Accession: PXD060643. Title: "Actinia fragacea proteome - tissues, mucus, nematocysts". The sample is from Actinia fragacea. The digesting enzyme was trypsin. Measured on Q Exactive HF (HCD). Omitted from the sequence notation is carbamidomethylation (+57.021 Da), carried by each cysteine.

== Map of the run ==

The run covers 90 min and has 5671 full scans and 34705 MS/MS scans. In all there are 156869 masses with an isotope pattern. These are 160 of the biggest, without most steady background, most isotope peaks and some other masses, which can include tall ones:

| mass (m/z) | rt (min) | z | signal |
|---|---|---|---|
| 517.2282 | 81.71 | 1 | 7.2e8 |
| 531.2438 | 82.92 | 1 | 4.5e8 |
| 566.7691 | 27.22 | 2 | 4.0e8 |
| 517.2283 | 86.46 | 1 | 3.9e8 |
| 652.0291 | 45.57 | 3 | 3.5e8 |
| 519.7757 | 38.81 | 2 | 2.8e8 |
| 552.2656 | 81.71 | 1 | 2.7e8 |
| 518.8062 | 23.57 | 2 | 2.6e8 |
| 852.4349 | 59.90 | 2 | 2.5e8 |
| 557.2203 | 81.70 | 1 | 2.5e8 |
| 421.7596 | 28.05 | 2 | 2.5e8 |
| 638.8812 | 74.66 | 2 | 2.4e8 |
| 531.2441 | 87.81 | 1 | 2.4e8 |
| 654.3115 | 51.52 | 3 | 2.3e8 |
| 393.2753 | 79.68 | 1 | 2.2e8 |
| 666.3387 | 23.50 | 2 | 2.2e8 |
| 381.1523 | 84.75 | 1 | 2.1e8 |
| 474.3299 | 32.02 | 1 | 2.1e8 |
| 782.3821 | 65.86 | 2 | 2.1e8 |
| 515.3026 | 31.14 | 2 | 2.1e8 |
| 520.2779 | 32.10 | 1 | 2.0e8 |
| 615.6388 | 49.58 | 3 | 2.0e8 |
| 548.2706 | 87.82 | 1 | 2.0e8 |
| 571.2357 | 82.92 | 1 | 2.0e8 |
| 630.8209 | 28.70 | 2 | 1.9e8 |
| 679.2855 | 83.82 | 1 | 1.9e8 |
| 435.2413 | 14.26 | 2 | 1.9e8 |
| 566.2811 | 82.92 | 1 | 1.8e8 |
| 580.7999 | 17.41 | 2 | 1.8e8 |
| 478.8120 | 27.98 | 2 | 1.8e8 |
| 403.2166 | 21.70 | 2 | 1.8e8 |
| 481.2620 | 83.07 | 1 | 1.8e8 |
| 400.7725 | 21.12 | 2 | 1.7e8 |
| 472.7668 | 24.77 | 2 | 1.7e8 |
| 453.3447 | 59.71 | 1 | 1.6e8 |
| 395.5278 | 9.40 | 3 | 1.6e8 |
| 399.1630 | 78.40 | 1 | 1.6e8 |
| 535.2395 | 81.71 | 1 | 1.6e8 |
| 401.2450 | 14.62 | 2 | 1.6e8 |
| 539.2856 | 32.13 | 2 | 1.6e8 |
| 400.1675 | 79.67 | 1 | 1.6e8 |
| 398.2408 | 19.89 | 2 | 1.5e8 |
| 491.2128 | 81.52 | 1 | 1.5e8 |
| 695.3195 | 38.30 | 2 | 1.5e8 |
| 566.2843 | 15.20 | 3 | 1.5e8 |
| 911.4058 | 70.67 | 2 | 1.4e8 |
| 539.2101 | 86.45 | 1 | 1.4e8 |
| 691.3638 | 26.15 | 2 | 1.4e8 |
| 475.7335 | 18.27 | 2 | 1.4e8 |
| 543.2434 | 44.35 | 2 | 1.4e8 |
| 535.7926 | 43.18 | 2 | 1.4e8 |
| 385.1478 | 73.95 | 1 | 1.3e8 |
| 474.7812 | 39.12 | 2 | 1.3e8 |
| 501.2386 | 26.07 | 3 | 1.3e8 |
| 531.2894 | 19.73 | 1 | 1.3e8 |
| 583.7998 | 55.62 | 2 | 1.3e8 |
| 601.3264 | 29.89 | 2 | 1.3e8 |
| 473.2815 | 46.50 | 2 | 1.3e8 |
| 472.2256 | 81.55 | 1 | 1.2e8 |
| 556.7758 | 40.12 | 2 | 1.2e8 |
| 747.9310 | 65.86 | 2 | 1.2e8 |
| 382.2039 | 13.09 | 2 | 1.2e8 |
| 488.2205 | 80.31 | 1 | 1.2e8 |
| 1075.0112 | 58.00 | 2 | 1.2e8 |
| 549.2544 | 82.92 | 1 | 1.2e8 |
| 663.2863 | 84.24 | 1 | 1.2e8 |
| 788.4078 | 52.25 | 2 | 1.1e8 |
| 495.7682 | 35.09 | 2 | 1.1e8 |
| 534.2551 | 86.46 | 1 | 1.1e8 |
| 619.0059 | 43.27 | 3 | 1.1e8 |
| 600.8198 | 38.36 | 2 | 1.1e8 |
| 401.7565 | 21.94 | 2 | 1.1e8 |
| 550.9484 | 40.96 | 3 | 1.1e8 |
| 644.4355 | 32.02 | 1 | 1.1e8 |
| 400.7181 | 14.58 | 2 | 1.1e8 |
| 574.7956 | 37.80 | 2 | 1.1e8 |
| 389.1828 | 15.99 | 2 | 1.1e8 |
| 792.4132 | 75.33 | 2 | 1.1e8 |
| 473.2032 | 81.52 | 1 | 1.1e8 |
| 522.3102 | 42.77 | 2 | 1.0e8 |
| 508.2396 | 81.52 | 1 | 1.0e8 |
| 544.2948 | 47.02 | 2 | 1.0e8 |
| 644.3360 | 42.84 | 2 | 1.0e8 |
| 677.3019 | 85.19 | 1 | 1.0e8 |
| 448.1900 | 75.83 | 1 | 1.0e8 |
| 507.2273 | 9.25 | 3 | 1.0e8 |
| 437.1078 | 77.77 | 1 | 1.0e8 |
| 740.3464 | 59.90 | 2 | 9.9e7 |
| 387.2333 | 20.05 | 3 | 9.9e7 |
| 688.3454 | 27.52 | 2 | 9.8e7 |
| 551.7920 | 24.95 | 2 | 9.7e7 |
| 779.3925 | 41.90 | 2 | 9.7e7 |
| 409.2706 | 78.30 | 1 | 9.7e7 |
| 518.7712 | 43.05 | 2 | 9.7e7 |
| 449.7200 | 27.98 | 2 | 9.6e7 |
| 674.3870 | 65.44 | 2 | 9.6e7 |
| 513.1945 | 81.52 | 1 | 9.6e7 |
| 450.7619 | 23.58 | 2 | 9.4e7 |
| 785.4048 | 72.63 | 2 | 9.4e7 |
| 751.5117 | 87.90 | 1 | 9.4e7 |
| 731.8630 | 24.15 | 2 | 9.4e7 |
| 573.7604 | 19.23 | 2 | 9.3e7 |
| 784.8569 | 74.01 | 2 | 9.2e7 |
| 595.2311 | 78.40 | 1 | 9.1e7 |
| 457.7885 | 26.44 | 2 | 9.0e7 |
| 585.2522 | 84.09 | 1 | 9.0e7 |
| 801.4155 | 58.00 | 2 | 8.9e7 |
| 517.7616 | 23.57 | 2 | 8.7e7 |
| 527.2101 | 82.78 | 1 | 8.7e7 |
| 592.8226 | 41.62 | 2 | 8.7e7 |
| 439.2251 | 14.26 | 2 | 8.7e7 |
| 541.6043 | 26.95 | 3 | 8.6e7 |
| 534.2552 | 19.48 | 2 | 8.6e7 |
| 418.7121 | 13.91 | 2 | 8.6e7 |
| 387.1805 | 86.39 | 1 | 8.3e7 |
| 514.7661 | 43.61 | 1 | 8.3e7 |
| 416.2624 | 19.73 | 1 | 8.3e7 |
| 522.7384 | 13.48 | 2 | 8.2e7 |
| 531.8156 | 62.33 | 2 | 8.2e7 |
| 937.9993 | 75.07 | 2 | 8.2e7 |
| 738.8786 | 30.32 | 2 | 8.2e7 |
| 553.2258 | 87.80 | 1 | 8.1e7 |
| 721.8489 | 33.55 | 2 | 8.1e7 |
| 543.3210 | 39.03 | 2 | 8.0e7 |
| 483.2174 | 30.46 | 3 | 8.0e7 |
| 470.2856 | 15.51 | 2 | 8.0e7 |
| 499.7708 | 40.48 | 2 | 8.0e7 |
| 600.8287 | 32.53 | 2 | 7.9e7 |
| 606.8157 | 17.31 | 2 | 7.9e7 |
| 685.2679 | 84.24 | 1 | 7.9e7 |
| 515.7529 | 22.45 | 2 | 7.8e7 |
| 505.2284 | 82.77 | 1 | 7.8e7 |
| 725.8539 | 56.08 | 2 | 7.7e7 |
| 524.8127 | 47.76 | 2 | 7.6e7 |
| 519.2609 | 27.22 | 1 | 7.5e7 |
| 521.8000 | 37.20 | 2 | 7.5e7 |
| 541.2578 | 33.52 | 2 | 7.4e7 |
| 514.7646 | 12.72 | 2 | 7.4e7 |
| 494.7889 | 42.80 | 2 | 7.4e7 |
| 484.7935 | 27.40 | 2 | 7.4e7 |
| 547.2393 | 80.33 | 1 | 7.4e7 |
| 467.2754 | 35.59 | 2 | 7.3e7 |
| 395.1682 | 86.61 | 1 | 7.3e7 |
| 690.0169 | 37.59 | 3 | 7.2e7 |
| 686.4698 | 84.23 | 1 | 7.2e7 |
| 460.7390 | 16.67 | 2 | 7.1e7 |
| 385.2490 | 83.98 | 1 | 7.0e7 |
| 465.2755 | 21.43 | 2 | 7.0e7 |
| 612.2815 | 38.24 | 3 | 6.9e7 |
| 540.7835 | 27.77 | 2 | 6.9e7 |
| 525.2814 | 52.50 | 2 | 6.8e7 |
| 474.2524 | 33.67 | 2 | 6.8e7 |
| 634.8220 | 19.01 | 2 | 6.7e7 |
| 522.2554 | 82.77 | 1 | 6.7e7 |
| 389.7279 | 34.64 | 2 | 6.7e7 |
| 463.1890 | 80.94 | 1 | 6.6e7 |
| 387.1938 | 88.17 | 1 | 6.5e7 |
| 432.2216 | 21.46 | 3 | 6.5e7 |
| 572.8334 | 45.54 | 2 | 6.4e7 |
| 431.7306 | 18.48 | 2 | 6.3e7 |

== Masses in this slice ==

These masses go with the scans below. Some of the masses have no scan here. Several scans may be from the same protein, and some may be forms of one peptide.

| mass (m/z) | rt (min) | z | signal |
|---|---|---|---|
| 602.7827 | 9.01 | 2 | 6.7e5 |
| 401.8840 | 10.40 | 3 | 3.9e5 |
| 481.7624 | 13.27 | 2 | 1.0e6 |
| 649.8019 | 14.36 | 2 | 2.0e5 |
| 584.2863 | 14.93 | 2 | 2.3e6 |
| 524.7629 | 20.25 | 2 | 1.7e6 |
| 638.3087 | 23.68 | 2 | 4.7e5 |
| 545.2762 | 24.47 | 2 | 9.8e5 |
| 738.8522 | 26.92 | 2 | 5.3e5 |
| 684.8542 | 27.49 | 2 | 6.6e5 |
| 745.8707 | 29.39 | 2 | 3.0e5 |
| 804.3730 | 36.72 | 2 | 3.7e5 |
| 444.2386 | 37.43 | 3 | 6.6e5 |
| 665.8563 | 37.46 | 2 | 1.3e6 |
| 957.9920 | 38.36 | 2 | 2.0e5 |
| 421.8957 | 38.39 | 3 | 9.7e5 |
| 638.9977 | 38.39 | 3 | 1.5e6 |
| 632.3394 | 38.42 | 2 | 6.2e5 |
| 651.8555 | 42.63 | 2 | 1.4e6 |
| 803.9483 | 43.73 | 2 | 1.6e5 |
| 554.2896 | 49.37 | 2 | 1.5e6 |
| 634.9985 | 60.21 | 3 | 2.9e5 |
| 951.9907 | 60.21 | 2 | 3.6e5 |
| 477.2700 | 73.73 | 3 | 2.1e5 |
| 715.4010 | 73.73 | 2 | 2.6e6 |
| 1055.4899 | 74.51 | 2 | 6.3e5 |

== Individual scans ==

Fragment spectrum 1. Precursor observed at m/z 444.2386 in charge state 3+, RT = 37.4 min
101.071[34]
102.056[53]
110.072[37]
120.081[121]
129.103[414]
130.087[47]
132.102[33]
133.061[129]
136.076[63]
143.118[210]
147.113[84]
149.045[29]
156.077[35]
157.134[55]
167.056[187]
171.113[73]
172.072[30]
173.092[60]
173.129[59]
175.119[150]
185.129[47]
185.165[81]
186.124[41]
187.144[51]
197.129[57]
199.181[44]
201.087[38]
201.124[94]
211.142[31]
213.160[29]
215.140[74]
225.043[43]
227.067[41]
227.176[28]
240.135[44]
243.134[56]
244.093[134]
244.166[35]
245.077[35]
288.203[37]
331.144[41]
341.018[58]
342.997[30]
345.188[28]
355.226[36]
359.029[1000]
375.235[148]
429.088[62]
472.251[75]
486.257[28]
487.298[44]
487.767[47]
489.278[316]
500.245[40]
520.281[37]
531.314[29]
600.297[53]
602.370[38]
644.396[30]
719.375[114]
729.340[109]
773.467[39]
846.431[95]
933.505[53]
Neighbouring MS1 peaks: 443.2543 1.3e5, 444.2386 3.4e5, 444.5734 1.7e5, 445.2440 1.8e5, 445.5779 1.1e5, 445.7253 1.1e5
Interpretation: DQLKDEINSIR [near certain, 99%]
Source protein: Major antigen-like (LOC116302482, A0A6P8ILJ0, Actinia tenebrosa)
Explained peaks: 175.119 -> y1, 288.203 -> y2, 375.235 -> y3, 489.278 -> y4, 846.431 -> y7, 487.767 -> y8++, 244.093 -> b2, 600.297 -> b5, 729.340 -> b6, 472.251 -> y4-NH3, 227.067 -> b2-NH3, 486.257 -> internal LKDE, 101.071 -> Q immonium, 102.056 -> E immonium

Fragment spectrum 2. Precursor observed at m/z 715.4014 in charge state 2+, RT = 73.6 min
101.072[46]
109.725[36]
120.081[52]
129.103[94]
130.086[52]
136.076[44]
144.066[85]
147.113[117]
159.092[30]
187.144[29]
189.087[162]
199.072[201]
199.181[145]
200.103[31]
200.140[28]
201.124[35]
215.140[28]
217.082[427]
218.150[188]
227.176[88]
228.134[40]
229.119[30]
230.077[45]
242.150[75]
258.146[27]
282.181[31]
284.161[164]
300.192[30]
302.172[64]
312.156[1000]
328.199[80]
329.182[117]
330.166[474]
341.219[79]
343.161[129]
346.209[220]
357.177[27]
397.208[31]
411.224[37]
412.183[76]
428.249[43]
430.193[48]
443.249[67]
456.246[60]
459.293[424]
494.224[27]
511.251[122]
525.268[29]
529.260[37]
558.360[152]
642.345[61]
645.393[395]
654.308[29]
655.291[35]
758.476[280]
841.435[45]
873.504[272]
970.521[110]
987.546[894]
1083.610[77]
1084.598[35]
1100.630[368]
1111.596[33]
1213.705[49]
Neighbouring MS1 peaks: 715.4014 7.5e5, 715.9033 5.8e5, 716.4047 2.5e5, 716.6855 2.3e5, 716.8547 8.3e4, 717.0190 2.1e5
Interpretation: DTLLNDLSVLQAK [near certain, 99%]
Source protein: Major antigen-like (LOC116302482, A0A6P8ILJ0, Actinia tenebrosa)
Explained peaks: 147.113 -> y1, 218.150 -> y2, 346.209 -> y3, 459.293 -> y4, 558.360 -> y5, 645.393 -> y6, 758.476 -> y7, 873.504 -> y8, 987.546 -> y9, 1100.630 -> y10, 1213.705 -> y11, 217.082 -> b2, 330.166 -> b3, 443.249 -> b4, 1084.598 -> b10, 129.103 -> y1-H2O, 130.086 -> y1-NH3, 200.140 -> y2-H2O, 201.124 -> y2-NH3, 328.199 -> y3-H2O, 329.182 -> y3-NH3, 428.249 -> y8-H2O++, 970.521 -> y9-NH3, 1083.610 -> y10-NH3, 199.072 -> b2-H2O, 312.156 -> b3-H2O, 654.308 -> b6-H2O, 655.291 -> b6-NH3, 189.087 -> a2, 302.172 -> a3, 187.144 -> internal TL-CO, 199.181 -> internal LL-CO, 200.103 -> internal QA, 215.140 -> internal TL, 227.176 -> internal LL, 228.134 -> internal LN, 229.119 -> internal DL, 230.077 -> internal ND, 242.150 -> internal LQ, 282.181 -> internal LSV-H2O, 300.192 -> internal LSV, 341.219 -> internal LLN, 343.161 -> internal LND, 430.193 -> internal NDLS, 456.246 -> internal LLND, 101.072 -> Q immonium

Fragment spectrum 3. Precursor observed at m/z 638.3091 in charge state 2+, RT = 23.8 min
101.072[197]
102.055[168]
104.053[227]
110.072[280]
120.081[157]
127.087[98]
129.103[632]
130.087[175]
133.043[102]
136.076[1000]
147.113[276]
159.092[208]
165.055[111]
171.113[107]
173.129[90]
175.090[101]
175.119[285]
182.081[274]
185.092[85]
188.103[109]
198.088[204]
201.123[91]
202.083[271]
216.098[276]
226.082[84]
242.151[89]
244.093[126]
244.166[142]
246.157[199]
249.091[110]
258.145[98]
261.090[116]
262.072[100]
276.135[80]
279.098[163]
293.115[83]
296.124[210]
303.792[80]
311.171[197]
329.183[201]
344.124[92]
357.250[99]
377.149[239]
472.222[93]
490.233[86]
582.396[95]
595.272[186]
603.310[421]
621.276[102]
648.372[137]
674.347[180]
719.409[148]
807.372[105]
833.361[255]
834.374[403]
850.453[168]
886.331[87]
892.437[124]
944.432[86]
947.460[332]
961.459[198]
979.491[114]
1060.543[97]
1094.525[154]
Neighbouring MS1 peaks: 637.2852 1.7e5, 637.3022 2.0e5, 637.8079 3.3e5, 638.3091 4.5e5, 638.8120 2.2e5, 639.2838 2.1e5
Interpretation: SNLKDELDDAR [very likely, 90%]
Source protein: Major antigen-like (LOC116302482, A0A6P8ILJ0, Actinia tenebrosa)
Explained peaks: 175.119 -> y1, 246.157 -> y2, 833.361 -> y7, 961.459 -> y8, 202.083 -> b2, 944.432 -> y8-NH3, 102.055 -> E immonium

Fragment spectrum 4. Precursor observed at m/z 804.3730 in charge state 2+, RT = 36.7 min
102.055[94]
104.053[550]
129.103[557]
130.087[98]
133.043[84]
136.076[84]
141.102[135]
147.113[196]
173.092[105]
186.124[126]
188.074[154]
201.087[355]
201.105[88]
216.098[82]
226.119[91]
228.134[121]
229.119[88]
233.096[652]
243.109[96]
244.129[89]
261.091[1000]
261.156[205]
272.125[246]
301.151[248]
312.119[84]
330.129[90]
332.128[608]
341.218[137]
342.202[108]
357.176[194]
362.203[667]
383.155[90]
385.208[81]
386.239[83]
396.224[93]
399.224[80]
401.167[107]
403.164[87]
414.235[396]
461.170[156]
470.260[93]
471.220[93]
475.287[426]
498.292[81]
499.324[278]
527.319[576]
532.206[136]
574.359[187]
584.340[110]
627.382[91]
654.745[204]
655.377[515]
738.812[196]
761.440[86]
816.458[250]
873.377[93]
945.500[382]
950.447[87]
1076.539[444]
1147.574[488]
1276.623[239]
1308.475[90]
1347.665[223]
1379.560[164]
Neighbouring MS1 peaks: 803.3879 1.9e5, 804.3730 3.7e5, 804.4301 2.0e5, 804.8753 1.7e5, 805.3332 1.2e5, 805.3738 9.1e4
Interpretation: MEAEAMENQVITNK [near certain, 99%]
Source protein: Major antigen-like (LOC116302482, A0A6P8ILJ0, Actinia tenebrosa)
Explained peaks: 147.113 -> y1, 261.156 -> y2, 362.203 -> y3, 475.287 -> y4, 574.359 -> y5, 816.458 -> y7, 945.500 -> y8, 1076.539 -> y9, 1147.574 -> y10, 1276.623 -> y11, 1347.665 -> y12, 261.091 -> b2, 332.128 -> b3, 461.170 -> b4, 532.206 -> b5, 129.103 -> y1-H2O, 130.087 -> y1-NH3, 244.129 -> y2-NH3, 233.096 -> a2, 173.092 -> internal EA-CO, 201.087 -> internal EA, 216.098 -> internal TN, 228.134 -> internal QV, 243.109 -> internal NQ, 272.125 -> internal AEA, 312.119 -> internal EAE-H2O, 330.129 -> internal EAE, 341.218 -> internal QVI, 401.167 -> internal EAEA, 403.164 -> internal AEAM, 471.220 -> internal ENQV, 102.055 -> E immonium, 104.053 -> M immonium

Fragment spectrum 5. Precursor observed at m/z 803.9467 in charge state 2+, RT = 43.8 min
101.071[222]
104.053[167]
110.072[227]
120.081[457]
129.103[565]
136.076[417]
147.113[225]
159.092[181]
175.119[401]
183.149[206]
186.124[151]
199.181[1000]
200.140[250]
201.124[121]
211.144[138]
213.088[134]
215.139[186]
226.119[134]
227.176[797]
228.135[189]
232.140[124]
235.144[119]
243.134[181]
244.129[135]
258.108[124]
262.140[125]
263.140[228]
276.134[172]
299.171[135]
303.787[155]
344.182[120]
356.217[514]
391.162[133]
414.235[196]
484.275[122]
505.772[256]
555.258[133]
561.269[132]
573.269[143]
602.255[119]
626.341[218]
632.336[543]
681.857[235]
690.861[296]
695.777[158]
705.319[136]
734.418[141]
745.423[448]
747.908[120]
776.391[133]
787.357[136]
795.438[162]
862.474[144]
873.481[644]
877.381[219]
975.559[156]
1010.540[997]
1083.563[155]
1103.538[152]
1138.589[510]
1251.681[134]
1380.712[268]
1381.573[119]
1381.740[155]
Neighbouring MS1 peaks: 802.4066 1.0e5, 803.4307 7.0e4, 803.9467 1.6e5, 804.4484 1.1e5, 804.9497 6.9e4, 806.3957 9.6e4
Interpretation: no peptide assigned

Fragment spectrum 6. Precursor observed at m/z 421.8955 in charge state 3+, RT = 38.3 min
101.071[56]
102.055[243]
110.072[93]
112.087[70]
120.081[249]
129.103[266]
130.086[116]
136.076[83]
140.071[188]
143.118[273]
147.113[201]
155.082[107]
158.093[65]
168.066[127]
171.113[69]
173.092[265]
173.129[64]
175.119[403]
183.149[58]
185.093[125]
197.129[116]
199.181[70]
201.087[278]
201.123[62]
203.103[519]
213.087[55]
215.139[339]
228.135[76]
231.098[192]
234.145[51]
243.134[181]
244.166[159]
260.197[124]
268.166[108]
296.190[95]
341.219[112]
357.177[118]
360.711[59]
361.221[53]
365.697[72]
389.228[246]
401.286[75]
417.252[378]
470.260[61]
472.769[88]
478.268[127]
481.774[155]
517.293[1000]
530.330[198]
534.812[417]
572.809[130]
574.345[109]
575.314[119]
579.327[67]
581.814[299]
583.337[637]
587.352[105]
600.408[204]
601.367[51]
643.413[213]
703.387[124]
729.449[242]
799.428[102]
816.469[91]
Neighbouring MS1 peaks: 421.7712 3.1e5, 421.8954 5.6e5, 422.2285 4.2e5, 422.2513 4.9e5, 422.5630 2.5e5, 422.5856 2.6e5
Interpretation: TEAELEFLRR [near certain, 99%]
Source protein: Major antigen-like (LOC116302482, A0A6P8ILJ0, Actinia tenebrosa)
Explained peaks: 175.119 -> y1, 296.190 -> y4++, 360.711 -> y5++, 417.252 -> y6++, 481.774 -> y7++, 517.293 -> y8++, 581.814 -> y9++, 231.098 -> b2, 158.093 -> y1-NH3, 574.345 -> y4-NH3, 703.387 -> y5-NH3, 816.469 -> y6-NH3, 472.769 -> y7-H2O++, 572.809 -> y9-H2O++, 213.087 -> b2-H2O, 203.103 -> a2, 102.055 -> E immonium, 112.087 -> R-NH3 immonium, 120.081 -> F immonium

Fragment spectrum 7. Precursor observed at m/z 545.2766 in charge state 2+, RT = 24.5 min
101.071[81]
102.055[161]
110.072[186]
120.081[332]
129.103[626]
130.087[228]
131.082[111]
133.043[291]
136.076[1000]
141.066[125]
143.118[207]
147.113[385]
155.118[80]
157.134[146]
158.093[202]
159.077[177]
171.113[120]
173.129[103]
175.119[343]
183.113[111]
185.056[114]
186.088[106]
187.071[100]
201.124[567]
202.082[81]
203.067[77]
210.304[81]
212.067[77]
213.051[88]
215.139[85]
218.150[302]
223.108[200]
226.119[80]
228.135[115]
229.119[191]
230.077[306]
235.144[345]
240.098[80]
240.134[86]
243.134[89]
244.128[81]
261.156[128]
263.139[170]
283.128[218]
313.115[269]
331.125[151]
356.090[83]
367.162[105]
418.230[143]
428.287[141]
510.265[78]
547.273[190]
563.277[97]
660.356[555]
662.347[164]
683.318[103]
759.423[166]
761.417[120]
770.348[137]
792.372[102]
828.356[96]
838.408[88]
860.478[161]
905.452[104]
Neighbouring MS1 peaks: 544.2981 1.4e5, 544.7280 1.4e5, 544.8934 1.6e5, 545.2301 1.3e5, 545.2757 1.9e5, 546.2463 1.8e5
Interpretation: DNTVLEAEAK [near certain, 99%]
Source protein: Major antigen-like (LOC116302482, A0A6P8ILJ0, Actinia tenebrosa)
Explained peaks: 147.113 -> y1, 218.150 -> y2, 418.230 -> y4, 547.273 -> y5, 660.356 -> y6, 759.423 -> y7, 860.478 -> y8, 230.077 -> b2, 331.125 -> b3, 129.103 -> y1-H2O, 130.087 -> y1-NH3, 201.124 -> y2-NH3, 212.067 -> b2-H2O, 213.051 -> b2-NH3, 313.115 -> b3-H2O, 202.082 -> a2, 102.055 -> E immonium

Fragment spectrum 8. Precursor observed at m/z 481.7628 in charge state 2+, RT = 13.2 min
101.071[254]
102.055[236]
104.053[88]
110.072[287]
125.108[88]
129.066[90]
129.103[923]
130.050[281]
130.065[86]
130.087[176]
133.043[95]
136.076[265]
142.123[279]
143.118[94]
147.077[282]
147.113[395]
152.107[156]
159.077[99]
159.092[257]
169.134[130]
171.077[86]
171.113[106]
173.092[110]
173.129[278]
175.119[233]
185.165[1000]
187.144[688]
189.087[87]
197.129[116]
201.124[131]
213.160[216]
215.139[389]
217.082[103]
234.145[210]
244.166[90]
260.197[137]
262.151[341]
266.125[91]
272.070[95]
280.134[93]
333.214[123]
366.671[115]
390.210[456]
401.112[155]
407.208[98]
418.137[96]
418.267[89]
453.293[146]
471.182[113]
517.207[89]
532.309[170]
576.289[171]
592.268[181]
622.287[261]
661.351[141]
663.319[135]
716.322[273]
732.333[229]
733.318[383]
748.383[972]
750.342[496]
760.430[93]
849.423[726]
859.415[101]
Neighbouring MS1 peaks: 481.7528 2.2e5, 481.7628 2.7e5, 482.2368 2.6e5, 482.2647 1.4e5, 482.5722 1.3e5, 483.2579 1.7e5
Interpretation: LTSENSALK [near certain, 99%]
Source protein: Major antigen-like (LOC116302482, A0A6P8ILJ0, Actinia tenebrosa)
Explained peaks: 147.113 -> y1, 260.197 -> y2, 418.267 -> y4, 532.309 -> y5, 661.351 -> y6, 748.383 -> y7, 215.139 -> b2, 129.103 -> y1-H2O, 130.087 -> y1-NH3, 201.124 -> y4-NH3++, 197.129 -> b2-H2O, 187.144 -> a2, 102.055 -> E immonium

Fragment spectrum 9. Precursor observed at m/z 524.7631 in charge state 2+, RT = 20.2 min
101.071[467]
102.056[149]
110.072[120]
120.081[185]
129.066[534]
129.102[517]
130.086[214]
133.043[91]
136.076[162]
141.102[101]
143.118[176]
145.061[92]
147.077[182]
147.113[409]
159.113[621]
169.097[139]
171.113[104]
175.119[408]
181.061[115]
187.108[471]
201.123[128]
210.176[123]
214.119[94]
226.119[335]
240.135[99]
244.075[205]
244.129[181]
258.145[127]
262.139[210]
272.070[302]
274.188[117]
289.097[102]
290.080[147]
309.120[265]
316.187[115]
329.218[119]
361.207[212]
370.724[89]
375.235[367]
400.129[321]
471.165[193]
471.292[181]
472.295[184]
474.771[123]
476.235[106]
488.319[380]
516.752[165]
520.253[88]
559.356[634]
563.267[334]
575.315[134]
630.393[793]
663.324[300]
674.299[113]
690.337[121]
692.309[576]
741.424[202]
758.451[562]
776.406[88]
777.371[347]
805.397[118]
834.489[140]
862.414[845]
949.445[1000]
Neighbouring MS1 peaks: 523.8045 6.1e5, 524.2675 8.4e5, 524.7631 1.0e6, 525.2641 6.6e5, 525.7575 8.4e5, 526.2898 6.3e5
Interpretation: VSGLESDVDK [near certain, 99%]
Source protein: Major antigen-like (LOC116302482, A0A6P8ILJ0, Actinia tenebrosa)
Explained peaks: 147.113 -> y1, 262.139 -> y2, 361.207 -> y3, 476.235 -> y4, 563.267 -> y5, 692.309 -> y6, 805.397 -> y7, 862.414 -> y8, 949.445 -> y9, 187.108 -> b2, 244.129 -> b3, 129.102 -> y1-H2O, 130.086 -> y1-NH3, 674.299 -> y6-H2O, 169.097 -> b2-H2O, 226.119 -> b3-H2O, 159.113 -> a2, 240.135 -> internal SGL-H2O, 258.145 -> internal SGL, 102.056 -> E immonium

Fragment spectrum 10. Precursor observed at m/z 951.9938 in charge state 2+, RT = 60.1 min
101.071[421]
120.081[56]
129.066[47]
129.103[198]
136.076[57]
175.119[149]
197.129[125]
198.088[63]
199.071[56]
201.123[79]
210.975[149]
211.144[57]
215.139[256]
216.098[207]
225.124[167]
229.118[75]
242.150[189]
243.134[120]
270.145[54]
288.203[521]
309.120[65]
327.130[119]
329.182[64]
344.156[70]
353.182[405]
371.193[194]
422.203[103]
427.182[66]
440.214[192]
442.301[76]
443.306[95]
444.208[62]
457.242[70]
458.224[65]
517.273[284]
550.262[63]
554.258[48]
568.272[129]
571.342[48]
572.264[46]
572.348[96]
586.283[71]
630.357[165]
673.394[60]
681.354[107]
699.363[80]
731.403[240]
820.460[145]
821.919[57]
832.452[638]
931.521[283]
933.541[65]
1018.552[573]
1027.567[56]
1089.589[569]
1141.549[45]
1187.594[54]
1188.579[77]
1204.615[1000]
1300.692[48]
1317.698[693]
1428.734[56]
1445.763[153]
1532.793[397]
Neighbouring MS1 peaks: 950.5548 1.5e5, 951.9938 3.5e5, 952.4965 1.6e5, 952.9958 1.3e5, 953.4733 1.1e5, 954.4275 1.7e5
Interpretation: ELQSQLDASVTTINDLR [near certain, 99%]
Source protein: Major antigen-like (LOC116302482, A0A6P8ILJ0, Actinia tenebrosa)
Explained peaks: 175.119 -> y1, 288.203 -> y2, 517.273 -> y4, 630.357 -> y5, 731.403 -> y6, 832.452 -> y7, 931.521 -> y8, 1018.552 -> y9, 1089.589 -> y10, 1204.615 -> y11, 1317.698 -> y12, 1445.763 -> y13, 1532.793 -> y14, 243.134 -> b2, 371.193 -> b3, 458.224 -> b4, 586.283 -> b5, 699.363 -> b6, 1187.594 -> y11-NH3, 1428.734 -> y13-NH3, 821.919 -> y15-H2O++, 225.124 -> b2-H2O, 353.182 -> b3-H2O, 440.214 -> b4-H2O, 568.272 -> b5-H2O, 681.354 -> b6-H2O, 215.139 -> a2, 198.088 -> internal QS-H2O, 201.123 -> internal VT, 216.098 -> internal QS, 229.118 -> internal LD, 242.150 -> internal LQ, 329.182 -> internal LQS, 344.156 -> internal QSQ, 444.208 -> internal SQLD, 457.242 -> internal LQSQ, 101.071 -> Q immonium

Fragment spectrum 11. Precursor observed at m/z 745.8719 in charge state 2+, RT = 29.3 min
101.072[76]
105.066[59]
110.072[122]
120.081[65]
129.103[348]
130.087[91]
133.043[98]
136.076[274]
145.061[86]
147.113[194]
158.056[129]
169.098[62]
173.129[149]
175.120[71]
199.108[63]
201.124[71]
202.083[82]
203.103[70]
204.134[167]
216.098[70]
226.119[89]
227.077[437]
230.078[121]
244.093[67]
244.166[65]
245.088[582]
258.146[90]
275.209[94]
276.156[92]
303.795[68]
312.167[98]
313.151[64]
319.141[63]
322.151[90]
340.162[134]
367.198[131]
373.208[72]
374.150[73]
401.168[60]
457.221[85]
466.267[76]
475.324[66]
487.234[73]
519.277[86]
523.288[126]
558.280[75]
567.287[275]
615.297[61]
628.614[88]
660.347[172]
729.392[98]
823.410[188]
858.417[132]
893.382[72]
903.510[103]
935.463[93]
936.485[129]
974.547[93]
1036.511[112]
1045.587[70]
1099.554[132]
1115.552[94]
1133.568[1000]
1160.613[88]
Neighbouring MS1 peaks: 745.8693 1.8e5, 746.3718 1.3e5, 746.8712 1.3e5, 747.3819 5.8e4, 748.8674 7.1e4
Interpretation: DNTDAADALETVKK [very likely, 90%]
Source protein: Major antigen-like (LOC116302482, A0A6P8ILJ0, Actinia tenebrosa)
Explained peaks: 147.113 -> y1, 275.209 -> y2, 475.324 -> y4, 903.510 -> y8, 974.547 -> y9, 1045.587 -> y10, 523.288 -> y10++, 1160.613 -> y11, 230.078 -> b2, 129.103 -> y1-H2O, 130.087 -> y1-NH3, 202.083 -> a2

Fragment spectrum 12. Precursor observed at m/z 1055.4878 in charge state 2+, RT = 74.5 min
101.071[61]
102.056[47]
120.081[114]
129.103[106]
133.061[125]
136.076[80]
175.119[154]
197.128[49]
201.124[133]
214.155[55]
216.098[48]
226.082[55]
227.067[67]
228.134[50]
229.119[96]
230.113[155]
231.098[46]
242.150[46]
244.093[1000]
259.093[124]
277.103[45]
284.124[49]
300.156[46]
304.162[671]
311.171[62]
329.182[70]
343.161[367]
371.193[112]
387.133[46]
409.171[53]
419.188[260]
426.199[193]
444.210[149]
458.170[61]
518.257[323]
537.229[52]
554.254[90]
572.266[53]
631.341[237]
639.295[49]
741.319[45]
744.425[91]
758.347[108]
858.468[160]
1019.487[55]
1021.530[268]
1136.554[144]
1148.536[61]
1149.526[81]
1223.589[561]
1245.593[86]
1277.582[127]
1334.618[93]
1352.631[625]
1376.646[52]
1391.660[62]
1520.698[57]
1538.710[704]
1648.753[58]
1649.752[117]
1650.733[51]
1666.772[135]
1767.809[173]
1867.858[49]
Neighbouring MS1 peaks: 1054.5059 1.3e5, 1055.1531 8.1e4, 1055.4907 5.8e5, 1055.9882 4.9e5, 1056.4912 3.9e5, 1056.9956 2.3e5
Interpretation: no confident match

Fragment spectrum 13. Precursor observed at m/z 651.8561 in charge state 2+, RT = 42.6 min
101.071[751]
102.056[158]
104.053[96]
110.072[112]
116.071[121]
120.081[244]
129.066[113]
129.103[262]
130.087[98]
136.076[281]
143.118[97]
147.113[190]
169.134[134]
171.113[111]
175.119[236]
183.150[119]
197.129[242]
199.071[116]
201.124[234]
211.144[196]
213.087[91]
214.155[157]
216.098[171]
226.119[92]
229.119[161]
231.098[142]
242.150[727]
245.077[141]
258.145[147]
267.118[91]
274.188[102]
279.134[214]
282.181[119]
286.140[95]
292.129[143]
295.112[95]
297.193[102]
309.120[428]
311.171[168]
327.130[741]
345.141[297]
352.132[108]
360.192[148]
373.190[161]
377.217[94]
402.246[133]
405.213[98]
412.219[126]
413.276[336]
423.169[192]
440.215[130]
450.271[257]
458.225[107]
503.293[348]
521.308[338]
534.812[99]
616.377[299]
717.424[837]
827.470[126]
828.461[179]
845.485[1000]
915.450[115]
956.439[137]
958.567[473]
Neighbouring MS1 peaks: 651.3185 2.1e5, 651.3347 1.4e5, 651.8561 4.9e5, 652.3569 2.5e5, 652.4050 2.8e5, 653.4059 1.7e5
Interpretation: ESQIQTLTNLR [near certain, 99%]
Source protein: Major antigen-like (LOC116302482, A0A6P8ILJ0, Actinia tenebrosa)
Explained peaks: 175.119 -> y1, 402.246 -> y3, 503.293 -> y4, 616.377 -> y5, 717.424 -> y6, 845.485 -> y7, 958.567 -> y8, 345.141 -> b3, 458.225 -> b4, 827.470 -> y7-H2O, 828.461 -> y7-NH3, 534.812 -> y9-H2O++, 199.071 -> b2-H2O, 327.130 -> b3-H2O, 440.215 -> b4-H2O, 102.056 -> a1, 101.071 -> Q immonium

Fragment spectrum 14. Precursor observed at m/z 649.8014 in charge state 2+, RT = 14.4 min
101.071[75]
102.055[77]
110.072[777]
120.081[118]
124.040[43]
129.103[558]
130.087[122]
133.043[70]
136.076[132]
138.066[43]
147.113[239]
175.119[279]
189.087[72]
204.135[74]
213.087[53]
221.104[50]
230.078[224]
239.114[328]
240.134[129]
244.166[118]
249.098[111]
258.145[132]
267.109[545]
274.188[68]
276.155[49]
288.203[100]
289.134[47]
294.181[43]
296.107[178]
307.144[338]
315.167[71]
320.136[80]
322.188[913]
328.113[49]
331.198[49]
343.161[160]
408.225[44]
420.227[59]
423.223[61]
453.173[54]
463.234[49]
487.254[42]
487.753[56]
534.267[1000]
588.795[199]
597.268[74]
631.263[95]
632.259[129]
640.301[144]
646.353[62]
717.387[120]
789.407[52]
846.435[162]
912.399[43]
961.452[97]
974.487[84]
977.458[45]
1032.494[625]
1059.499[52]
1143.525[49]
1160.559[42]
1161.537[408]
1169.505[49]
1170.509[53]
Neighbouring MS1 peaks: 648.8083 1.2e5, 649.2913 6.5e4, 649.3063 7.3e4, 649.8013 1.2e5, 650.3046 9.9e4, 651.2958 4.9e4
Interpretation: HEADEATQELR [near certain, 99%]
Source protein: Major antigen-like (LOC116302482, A0A6P8ILJ0, Actinia tenebrosa)
Explained peaks: 175.119 -> y1, 288.203 -> y2, 646.353 -> y5, 717.387 -> y6, 846.435 -> y7, 961.452 -> y8, 1032.494 -> y9, 1161.537 -> y10, 267.109 -> b2, 453.173 -> b4, 315.167 -> y5-NH3++, 1143.525 -> y10-H2O, 249.098 -> b2-H2O, 320.136 -> b3-H2O, 239.114 -> a2, 101.071 -> Q immonium, 102.055 -> E immonium, 110.072 -> H immonium

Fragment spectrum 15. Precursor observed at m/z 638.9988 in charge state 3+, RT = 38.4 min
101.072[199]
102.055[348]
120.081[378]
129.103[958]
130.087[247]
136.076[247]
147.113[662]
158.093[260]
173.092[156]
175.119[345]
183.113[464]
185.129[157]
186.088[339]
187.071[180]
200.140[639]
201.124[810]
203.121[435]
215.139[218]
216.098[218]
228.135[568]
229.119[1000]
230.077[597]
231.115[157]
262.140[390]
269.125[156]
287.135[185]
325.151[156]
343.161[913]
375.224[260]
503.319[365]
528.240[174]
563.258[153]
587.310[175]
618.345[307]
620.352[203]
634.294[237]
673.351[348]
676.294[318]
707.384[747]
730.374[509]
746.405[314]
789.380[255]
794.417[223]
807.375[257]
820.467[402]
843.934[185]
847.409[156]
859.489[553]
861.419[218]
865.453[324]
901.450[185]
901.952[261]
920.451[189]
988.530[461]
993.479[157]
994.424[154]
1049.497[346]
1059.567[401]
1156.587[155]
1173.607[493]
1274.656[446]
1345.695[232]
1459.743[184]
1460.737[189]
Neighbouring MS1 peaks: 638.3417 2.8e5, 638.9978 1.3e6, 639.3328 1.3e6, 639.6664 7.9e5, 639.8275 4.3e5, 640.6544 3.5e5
Interpretation: IDNLNATNAELQDKLDK [near certain, 99%]
Source protein: Major antigen-like (LOC116302482, A0A6P8ILJ0, Actinia tenebrosa)
Explained peaks: 147.113 -> y1, 262.140 -> y2, 375.224 -> y3, 503.319 -> y4, 618.345 -> y5, 746.405 -> y6, 859.489 -> y7, 988.530 -> y8, 1059.567 -> y9, 1173.607 -> y10, 587.310 -> y10++, 1274.656 -> y11, 1345.695 -> y12, 673.351 -> y12++, 1459.743 -> y13, 730.374 -> y13++, 843.934 -> y15++, 901.450 -> y16++, 229.119 -> b2, 343.161 -> b3, 129.103 -> y1-H2O, 130.087 -> y1-NH3, 1156.587 -> y10-NH3, 325.151 -> b3-H2O, 201.124 -> a2, 158.093 -> internal NA-CO, 173.092 -> internal AT, 186.088 -> internal NA, 200.140 -> internal NL-CO, 216.098 -> internal TN, 228.135 -> internal NL, 230.077 -> internal DN, 269.125 -> internal NAT-H2O, 287.135 -> internal NAT, 101.072 -> Q immonium, 102.055 -> E immonium, 901.952 -> y16++ 13C, 1460.737 -> y13 13C

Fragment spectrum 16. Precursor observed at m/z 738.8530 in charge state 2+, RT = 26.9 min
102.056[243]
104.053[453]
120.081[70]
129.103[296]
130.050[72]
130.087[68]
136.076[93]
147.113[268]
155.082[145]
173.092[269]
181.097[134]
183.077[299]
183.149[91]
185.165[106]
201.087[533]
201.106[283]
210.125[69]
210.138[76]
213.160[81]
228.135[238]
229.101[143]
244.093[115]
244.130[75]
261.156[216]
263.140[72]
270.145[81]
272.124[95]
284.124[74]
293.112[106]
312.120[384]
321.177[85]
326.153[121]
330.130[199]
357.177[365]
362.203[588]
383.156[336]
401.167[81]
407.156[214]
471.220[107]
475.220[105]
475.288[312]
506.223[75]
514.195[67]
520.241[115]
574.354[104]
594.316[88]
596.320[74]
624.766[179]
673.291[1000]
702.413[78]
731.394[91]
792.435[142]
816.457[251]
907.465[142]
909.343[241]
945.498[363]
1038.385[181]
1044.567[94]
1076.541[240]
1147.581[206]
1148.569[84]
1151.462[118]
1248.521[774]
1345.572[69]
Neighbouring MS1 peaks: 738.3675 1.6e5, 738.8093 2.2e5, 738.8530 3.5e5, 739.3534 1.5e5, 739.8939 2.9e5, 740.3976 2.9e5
Compared with scan 4, the neutral mass is about 131.04 Da lighter. Shared peaks include scan 4's y2, y3, y4, y5, y7, y8, y9 and y10. Moved by the same mass: scan 4's b3 to 201.087 (b2 here), b4 to 330.130 (b3 here), b5 to 401.167 (b4 here).
Interpretation: EAEAMENQVITNK [near certain, 99%]
Source protein: Major antigen-like (LOC116302482, A0A6P8ILJ0, Actinia tenebrosa)
Explained peaks: 147.113 -> y1, 261.156 -> y2, 362.203 -> y3, 475.288 -> y4, 574.354 -> y5, 702.413 -> y6, 816.457 -> y7, 945.498 -> y8, 1076.541 -> y9, 1147.581 -> y10, 201.087 -> b2, 330.130 -> b3, 401.167 -> b4, 129.103 -> y1-H2O, 130.087 -> y1-NH3, 244.130 -> y2-NH3, 183.077 -> b2-H2O, 312.120 -> b3-H2O, 383.156 -> b4-H2O, 514.195 -> b5-H2O, 102.056 -> a1, 173.092 -> a2, 185.165 -> internal VI-CO, 213.160 -> internal VI, 228.135 -> internal QV, 244.093 -> internal EN, 272.124 -> internal AEA, 471.220 -> internal ENQV, 104.053 -> M immonium

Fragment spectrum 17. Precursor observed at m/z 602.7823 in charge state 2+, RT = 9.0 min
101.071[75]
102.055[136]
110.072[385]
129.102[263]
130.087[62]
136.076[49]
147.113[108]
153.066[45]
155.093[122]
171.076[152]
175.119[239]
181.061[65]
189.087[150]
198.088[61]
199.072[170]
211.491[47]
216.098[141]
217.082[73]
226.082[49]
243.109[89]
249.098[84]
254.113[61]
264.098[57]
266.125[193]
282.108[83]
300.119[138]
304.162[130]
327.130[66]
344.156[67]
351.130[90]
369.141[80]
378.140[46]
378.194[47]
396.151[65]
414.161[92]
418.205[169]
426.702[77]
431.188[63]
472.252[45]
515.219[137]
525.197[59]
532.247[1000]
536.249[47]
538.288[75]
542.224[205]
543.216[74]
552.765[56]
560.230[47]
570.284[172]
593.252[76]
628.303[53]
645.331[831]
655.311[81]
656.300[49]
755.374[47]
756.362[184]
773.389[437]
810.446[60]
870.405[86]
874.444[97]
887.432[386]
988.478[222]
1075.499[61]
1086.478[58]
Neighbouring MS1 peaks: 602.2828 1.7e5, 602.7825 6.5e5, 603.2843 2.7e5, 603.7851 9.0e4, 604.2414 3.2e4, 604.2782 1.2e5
Interpretation: ESTNQINNER [near certain, 99%]
Source protein: Major antigen-like (LOC116302482, A0A6P8ILJ0, Actinia tenebrosa)
Explained peaks: 175.119 -> y1, 304.162 -> y2, 418.205 -> y3, 532.247 -> y4, 645.331 -> y5, 773.389 -> y6, 887.432 -> y7, 988.478 -> y8, 1075.499 -> y9, 217.082 -> b2, 560.230 -> b5, 515.219 -> y4-NH3, 628.303 -> y5-NH3, 755.374 -> y6-H2O, 756.362 -> y6-NH3, 378.194 -> y6-H2O++, 870.405 -> y7-NH3, 199.072 -> b2-H2O, 300.119 -> b3-H2O, 414.161 -> b4-H2O, 542.224 -> b5-H2O, 655.311 -> b6-H2O, 102.055 -> a1, 189.087 -> a2, 198.088 -> internal TN-H2O, 216.098 -> internal TN, 243.109 -> internal NQ, 344.156 -> internal TNQ, 431.188 -> internal STNQ, 101.071 -> Q immonium

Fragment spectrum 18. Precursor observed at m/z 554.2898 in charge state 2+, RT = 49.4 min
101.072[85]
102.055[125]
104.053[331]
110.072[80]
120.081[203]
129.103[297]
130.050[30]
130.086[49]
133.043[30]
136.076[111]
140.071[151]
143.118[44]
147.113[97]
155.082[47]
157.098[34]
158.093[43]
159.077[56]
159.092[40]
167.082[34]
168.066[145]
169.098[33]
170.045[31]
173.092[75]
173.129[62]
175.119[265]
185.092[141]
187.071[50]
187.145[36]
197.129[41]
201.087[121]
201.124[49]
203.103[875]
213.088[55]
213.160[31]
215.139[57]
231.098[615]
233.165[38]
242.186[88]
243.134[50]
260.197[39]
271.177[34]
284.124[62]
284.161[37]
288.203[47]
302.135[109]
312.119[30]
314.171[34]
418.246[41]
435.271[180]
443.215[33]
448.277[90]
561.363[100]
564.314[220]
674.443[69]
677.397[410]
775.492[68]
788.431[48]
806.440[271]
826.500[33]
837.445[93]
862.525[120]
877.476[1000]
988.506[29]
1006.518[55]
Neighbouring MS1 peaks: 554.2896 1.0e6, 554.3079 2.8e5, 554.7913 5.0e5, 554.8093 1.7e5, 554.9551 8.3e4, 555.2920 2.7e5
Interpretation: TEAELEFLR [near certain, 99%]
Source protein: Major antigen-like (LOC116302482, A0A6P8ILJ0, Actinia tenebrosa)
Explained peaks: 175.119 -> y1, 288.203 -> y2, 435.271 -> y3, 564.314 -> y4, 677.397 -> y5, 806.440 -> y6, 877.476 -> y7, 1006.518 -> y8, 231.098 -> b2, 302.135 -> b3, 158.093 -> y1-NH3, 271.177 -> y2-NH3, 418.246 -> y3-NH3, 788.431 -> y6-H2O, 988.506 -> y8-H2O, 213.088 -> b2-H2O, 284.124 -> b3-H2O, 203.103 -> a2, 173.092 -> internal EA-CO, 201.087 -> internal EA, 215.139 -> internal EL-CO, 243.134 -> internal EL, 314.171 -> internal AEL, 443.215 -> internal EAEL, 102.055 -> E immonium, 120.081 -> F immonium

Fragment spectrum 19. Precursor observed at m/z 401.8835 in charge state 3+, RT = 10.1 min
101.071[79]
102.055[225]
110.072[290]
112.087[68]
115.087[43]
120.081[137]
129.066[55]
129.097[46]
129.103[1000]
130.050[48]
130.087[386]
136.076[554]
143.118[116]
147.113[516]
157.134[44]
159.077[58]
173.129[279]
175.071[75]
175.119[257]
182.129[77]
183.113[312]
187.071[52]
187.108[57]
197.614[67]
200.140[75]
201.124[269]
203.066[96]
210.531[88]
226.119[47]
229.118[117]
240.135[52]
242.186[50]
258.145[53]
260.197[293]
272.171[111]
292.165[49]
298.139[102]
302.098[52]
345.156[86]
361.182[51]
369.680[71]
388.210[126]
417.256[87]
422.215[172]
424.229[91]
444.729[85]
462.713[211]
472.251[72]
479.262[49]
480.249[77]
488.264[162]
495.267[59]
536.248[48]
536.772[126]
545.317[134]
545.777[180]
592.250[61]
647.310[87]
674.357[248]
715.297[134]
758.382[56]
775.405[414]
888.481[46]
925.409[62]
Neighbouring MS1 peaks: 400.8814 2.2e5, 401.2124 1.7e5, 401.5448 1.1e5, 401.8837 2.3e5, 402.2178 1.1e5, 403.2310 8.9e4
Interpretation: IDSLTEQNRK [near certain, 99%]
Source protein: Major antigen-like (LOC116302482, A0A6P8ILJ0, Actinia tenebrosa)
Explained peaks: 147.113 -> y1, 417.256 -> y3, 545.317 -> y4, 674.357 -> y5, 775.405 -> y6, 388.210 -> y6++, 888.481 -> y7, 488.264 -> y8++, 545.777 -> y9++, 229.118 -> b2, 129.103 -> y1-H2O, 130.087 -> y1-NH3, 758.382 -> y6-NH3, 479.262 -> y8-H2O++, 536.772 -> y9-H2O++, 298.139 -> b3-H2O, 201.124 -> a2, 101.071 -> Q immonium, 102.055 -> E immonium, 112.087 -> R-NH3 immonium

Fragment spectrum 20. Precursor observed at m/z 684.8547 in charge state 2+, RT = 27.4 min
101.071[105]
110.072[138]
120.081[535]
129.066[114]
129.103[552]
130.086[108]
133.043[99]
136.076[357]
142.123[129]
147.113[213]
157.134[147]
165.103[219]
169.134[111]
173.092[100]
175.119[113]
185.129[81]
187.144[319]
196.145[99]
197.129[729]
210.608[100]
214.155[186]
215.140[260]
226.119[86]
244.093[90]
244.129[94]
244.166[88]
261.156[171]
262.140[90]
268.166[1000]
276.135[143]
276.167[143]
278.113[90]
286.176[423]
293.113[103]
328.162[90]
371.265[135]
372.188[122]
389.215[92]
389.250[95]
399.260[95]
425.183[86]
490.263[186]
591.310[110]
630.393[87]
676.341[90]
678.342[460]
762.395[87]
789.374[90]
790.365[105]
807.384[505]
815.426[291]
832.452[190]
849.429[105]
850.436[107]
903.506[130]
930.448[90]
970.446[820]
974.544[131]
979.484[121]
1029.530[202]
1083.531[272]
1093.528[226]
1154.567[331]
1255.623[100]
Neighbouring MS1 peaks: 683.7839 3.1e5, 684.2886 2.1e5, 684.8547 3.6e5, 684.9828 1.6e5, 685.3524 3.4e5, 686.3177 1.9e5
Interpretation: LTALYESTTQNK [near certain, 99%]
Source protein: Major antigen-like (LOC116302482, A0A6P8ILJ0, Actinia tenebrosa)
Explained peaks: 147.113 -> y1, 261.156 -> y2, 389.215 -> y3, 490.263 -> y4, 591.310 -> y5, 678.342 -> y6, 807.384 -> y7, 970.446 -> y8, 1083.531 -> y9, 1154.567 -> y10, 1255.623 -> y11, 215.140 -> b2, 286.176 -> b3, 399.260 -> b4, 129.103 -> y1-H2O, 130.086 -> y1-NH3, 244.129 -> y2-NH3, 372.188 -> y3-NH3, 789.374 -> y7-H2O, 790.365 -> y7-NH3, 197.129 -> b2-H2O, 268.166 -> b3-H2O, 187.144 -> a2, 371.265 -> a4, 676.341 -> p-NH3++, 157.134 -> internal AL-CO, 173.092 -> internal TA, 185.129 -> internal AL, 293.113 -> internal YE, 101.071 -> Q immonium, 136.076 -> Y immonium

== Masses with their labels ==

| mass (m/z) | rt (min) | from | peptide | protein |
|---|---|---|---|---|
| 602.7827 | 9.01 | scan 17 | ESTNQINNER | Major antigen-like (A0A6P8ILJ0) |
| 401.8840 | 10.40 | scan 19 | IDSLTEQNRK | Major antigen-like (A0A6P8ILJ0) |
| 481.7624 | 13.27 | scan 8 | LTSENSALK | Major antigen-like (A0A6P8ILJ0) |
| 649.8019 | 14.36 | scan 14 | HEADEATQELR | Major antigen-like (A0A6P8ILJ0) |
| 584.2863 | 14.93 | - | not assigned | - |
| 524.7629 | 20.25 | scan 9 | VSGLESDVDK | Major antigen-like (A0A6P8ILJ0) |
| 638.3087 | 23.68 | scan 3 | SNLKDELDDAR | Major antigen-like (A0A6P8ILJ0) |
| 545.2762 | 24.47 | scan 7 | DNTVLEAEAK | Major antigen-like (A0A6P8ILJ0) |
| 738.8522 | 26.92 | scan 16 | EAEAMENQVITNK | Major antigen-like (A0A6P8ILJ0) |
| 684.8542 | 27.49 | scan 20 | LTALYESTTQNK | Major antigen-like (A0A6P8ILJ0) |
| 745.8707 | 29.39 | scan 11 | DNTDAADALETVKK | Major antigen-like (A0A6P8ILJ0) |
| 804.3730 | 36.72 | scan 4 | MEAEAMENQVITNK | Major antigen-like (A0A6P8ILJ0) |
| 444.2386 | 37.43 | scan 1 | DQLKDEINSIR | Major antigen-like (A0A6P8ILJ0) |
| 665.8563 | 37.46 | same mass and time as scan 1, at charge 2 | DQLKDEINSIR | Major antigen-like (A0A6P8ILJ0) |
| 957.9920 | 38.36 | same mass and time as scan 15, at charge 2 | IDNLNATNAELQDKLDK | Major antigen-like (A0A6P8ILJ0) |
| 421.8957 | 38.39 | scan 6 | TEAELEFLRR | Major antigen-like (A0A6P8ILJ0) |
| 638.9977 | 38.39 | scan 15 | IDNLNATNAELQDKLDK | Major antigen-like (A0A6P8ILJ0) |
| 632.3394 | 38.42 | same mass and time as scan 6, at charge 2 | TEAELEFLRR | Major antigen-like (A0A6P8ILJ0) |
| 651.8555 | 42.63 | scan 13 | ESQIQTLTNLR | Major antigen-like (A0A6P8ILJ0) |
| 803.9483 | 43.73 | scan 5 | not assigned | - |
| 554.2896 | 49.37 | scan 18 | TEAELEFLR | Major antigen-like (A0A6P8ILJ0) |
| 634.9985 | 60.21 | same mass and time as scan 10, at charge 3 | ELQSQLDASVTTINDLR | Major antigen-like (A0A6P8ILJ0) |
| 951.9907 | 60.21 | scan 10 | ELQSQLDASVTTINDLR | Major antigen-like (A0A6P8ILJ0) |
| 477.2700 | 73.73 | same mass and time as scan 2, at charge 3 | DTLLNDLSVLQAK | Major antigen-like (A0A6P8ILJ0) |
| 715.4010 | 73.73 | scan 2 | DTLLNDLSVLQAK | Major antigen-like (A0A6P8ILJ0) |
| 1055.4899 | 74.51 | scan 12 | not assigned | - |

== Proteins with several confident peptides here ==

- Scans 1, 2, 3, 4, 6, 7, 8, 9, 10, 11, 13, 14, 15, 16, 17, 18, 19 and 20: 18 peptides of Major antigen-like (LOC116302482, A0A6P8ILJ0, Actinia tenebrosa). These scans cover residues 98-107, 216-238, 292-305, 317-333, 341-350, 450-466, 522-532, 699-708, 801-812, 1107-1117, 1625-1634, 1727-1740, 1827-1837, 2331-2341 and 2423-2431 of its 3603 residues.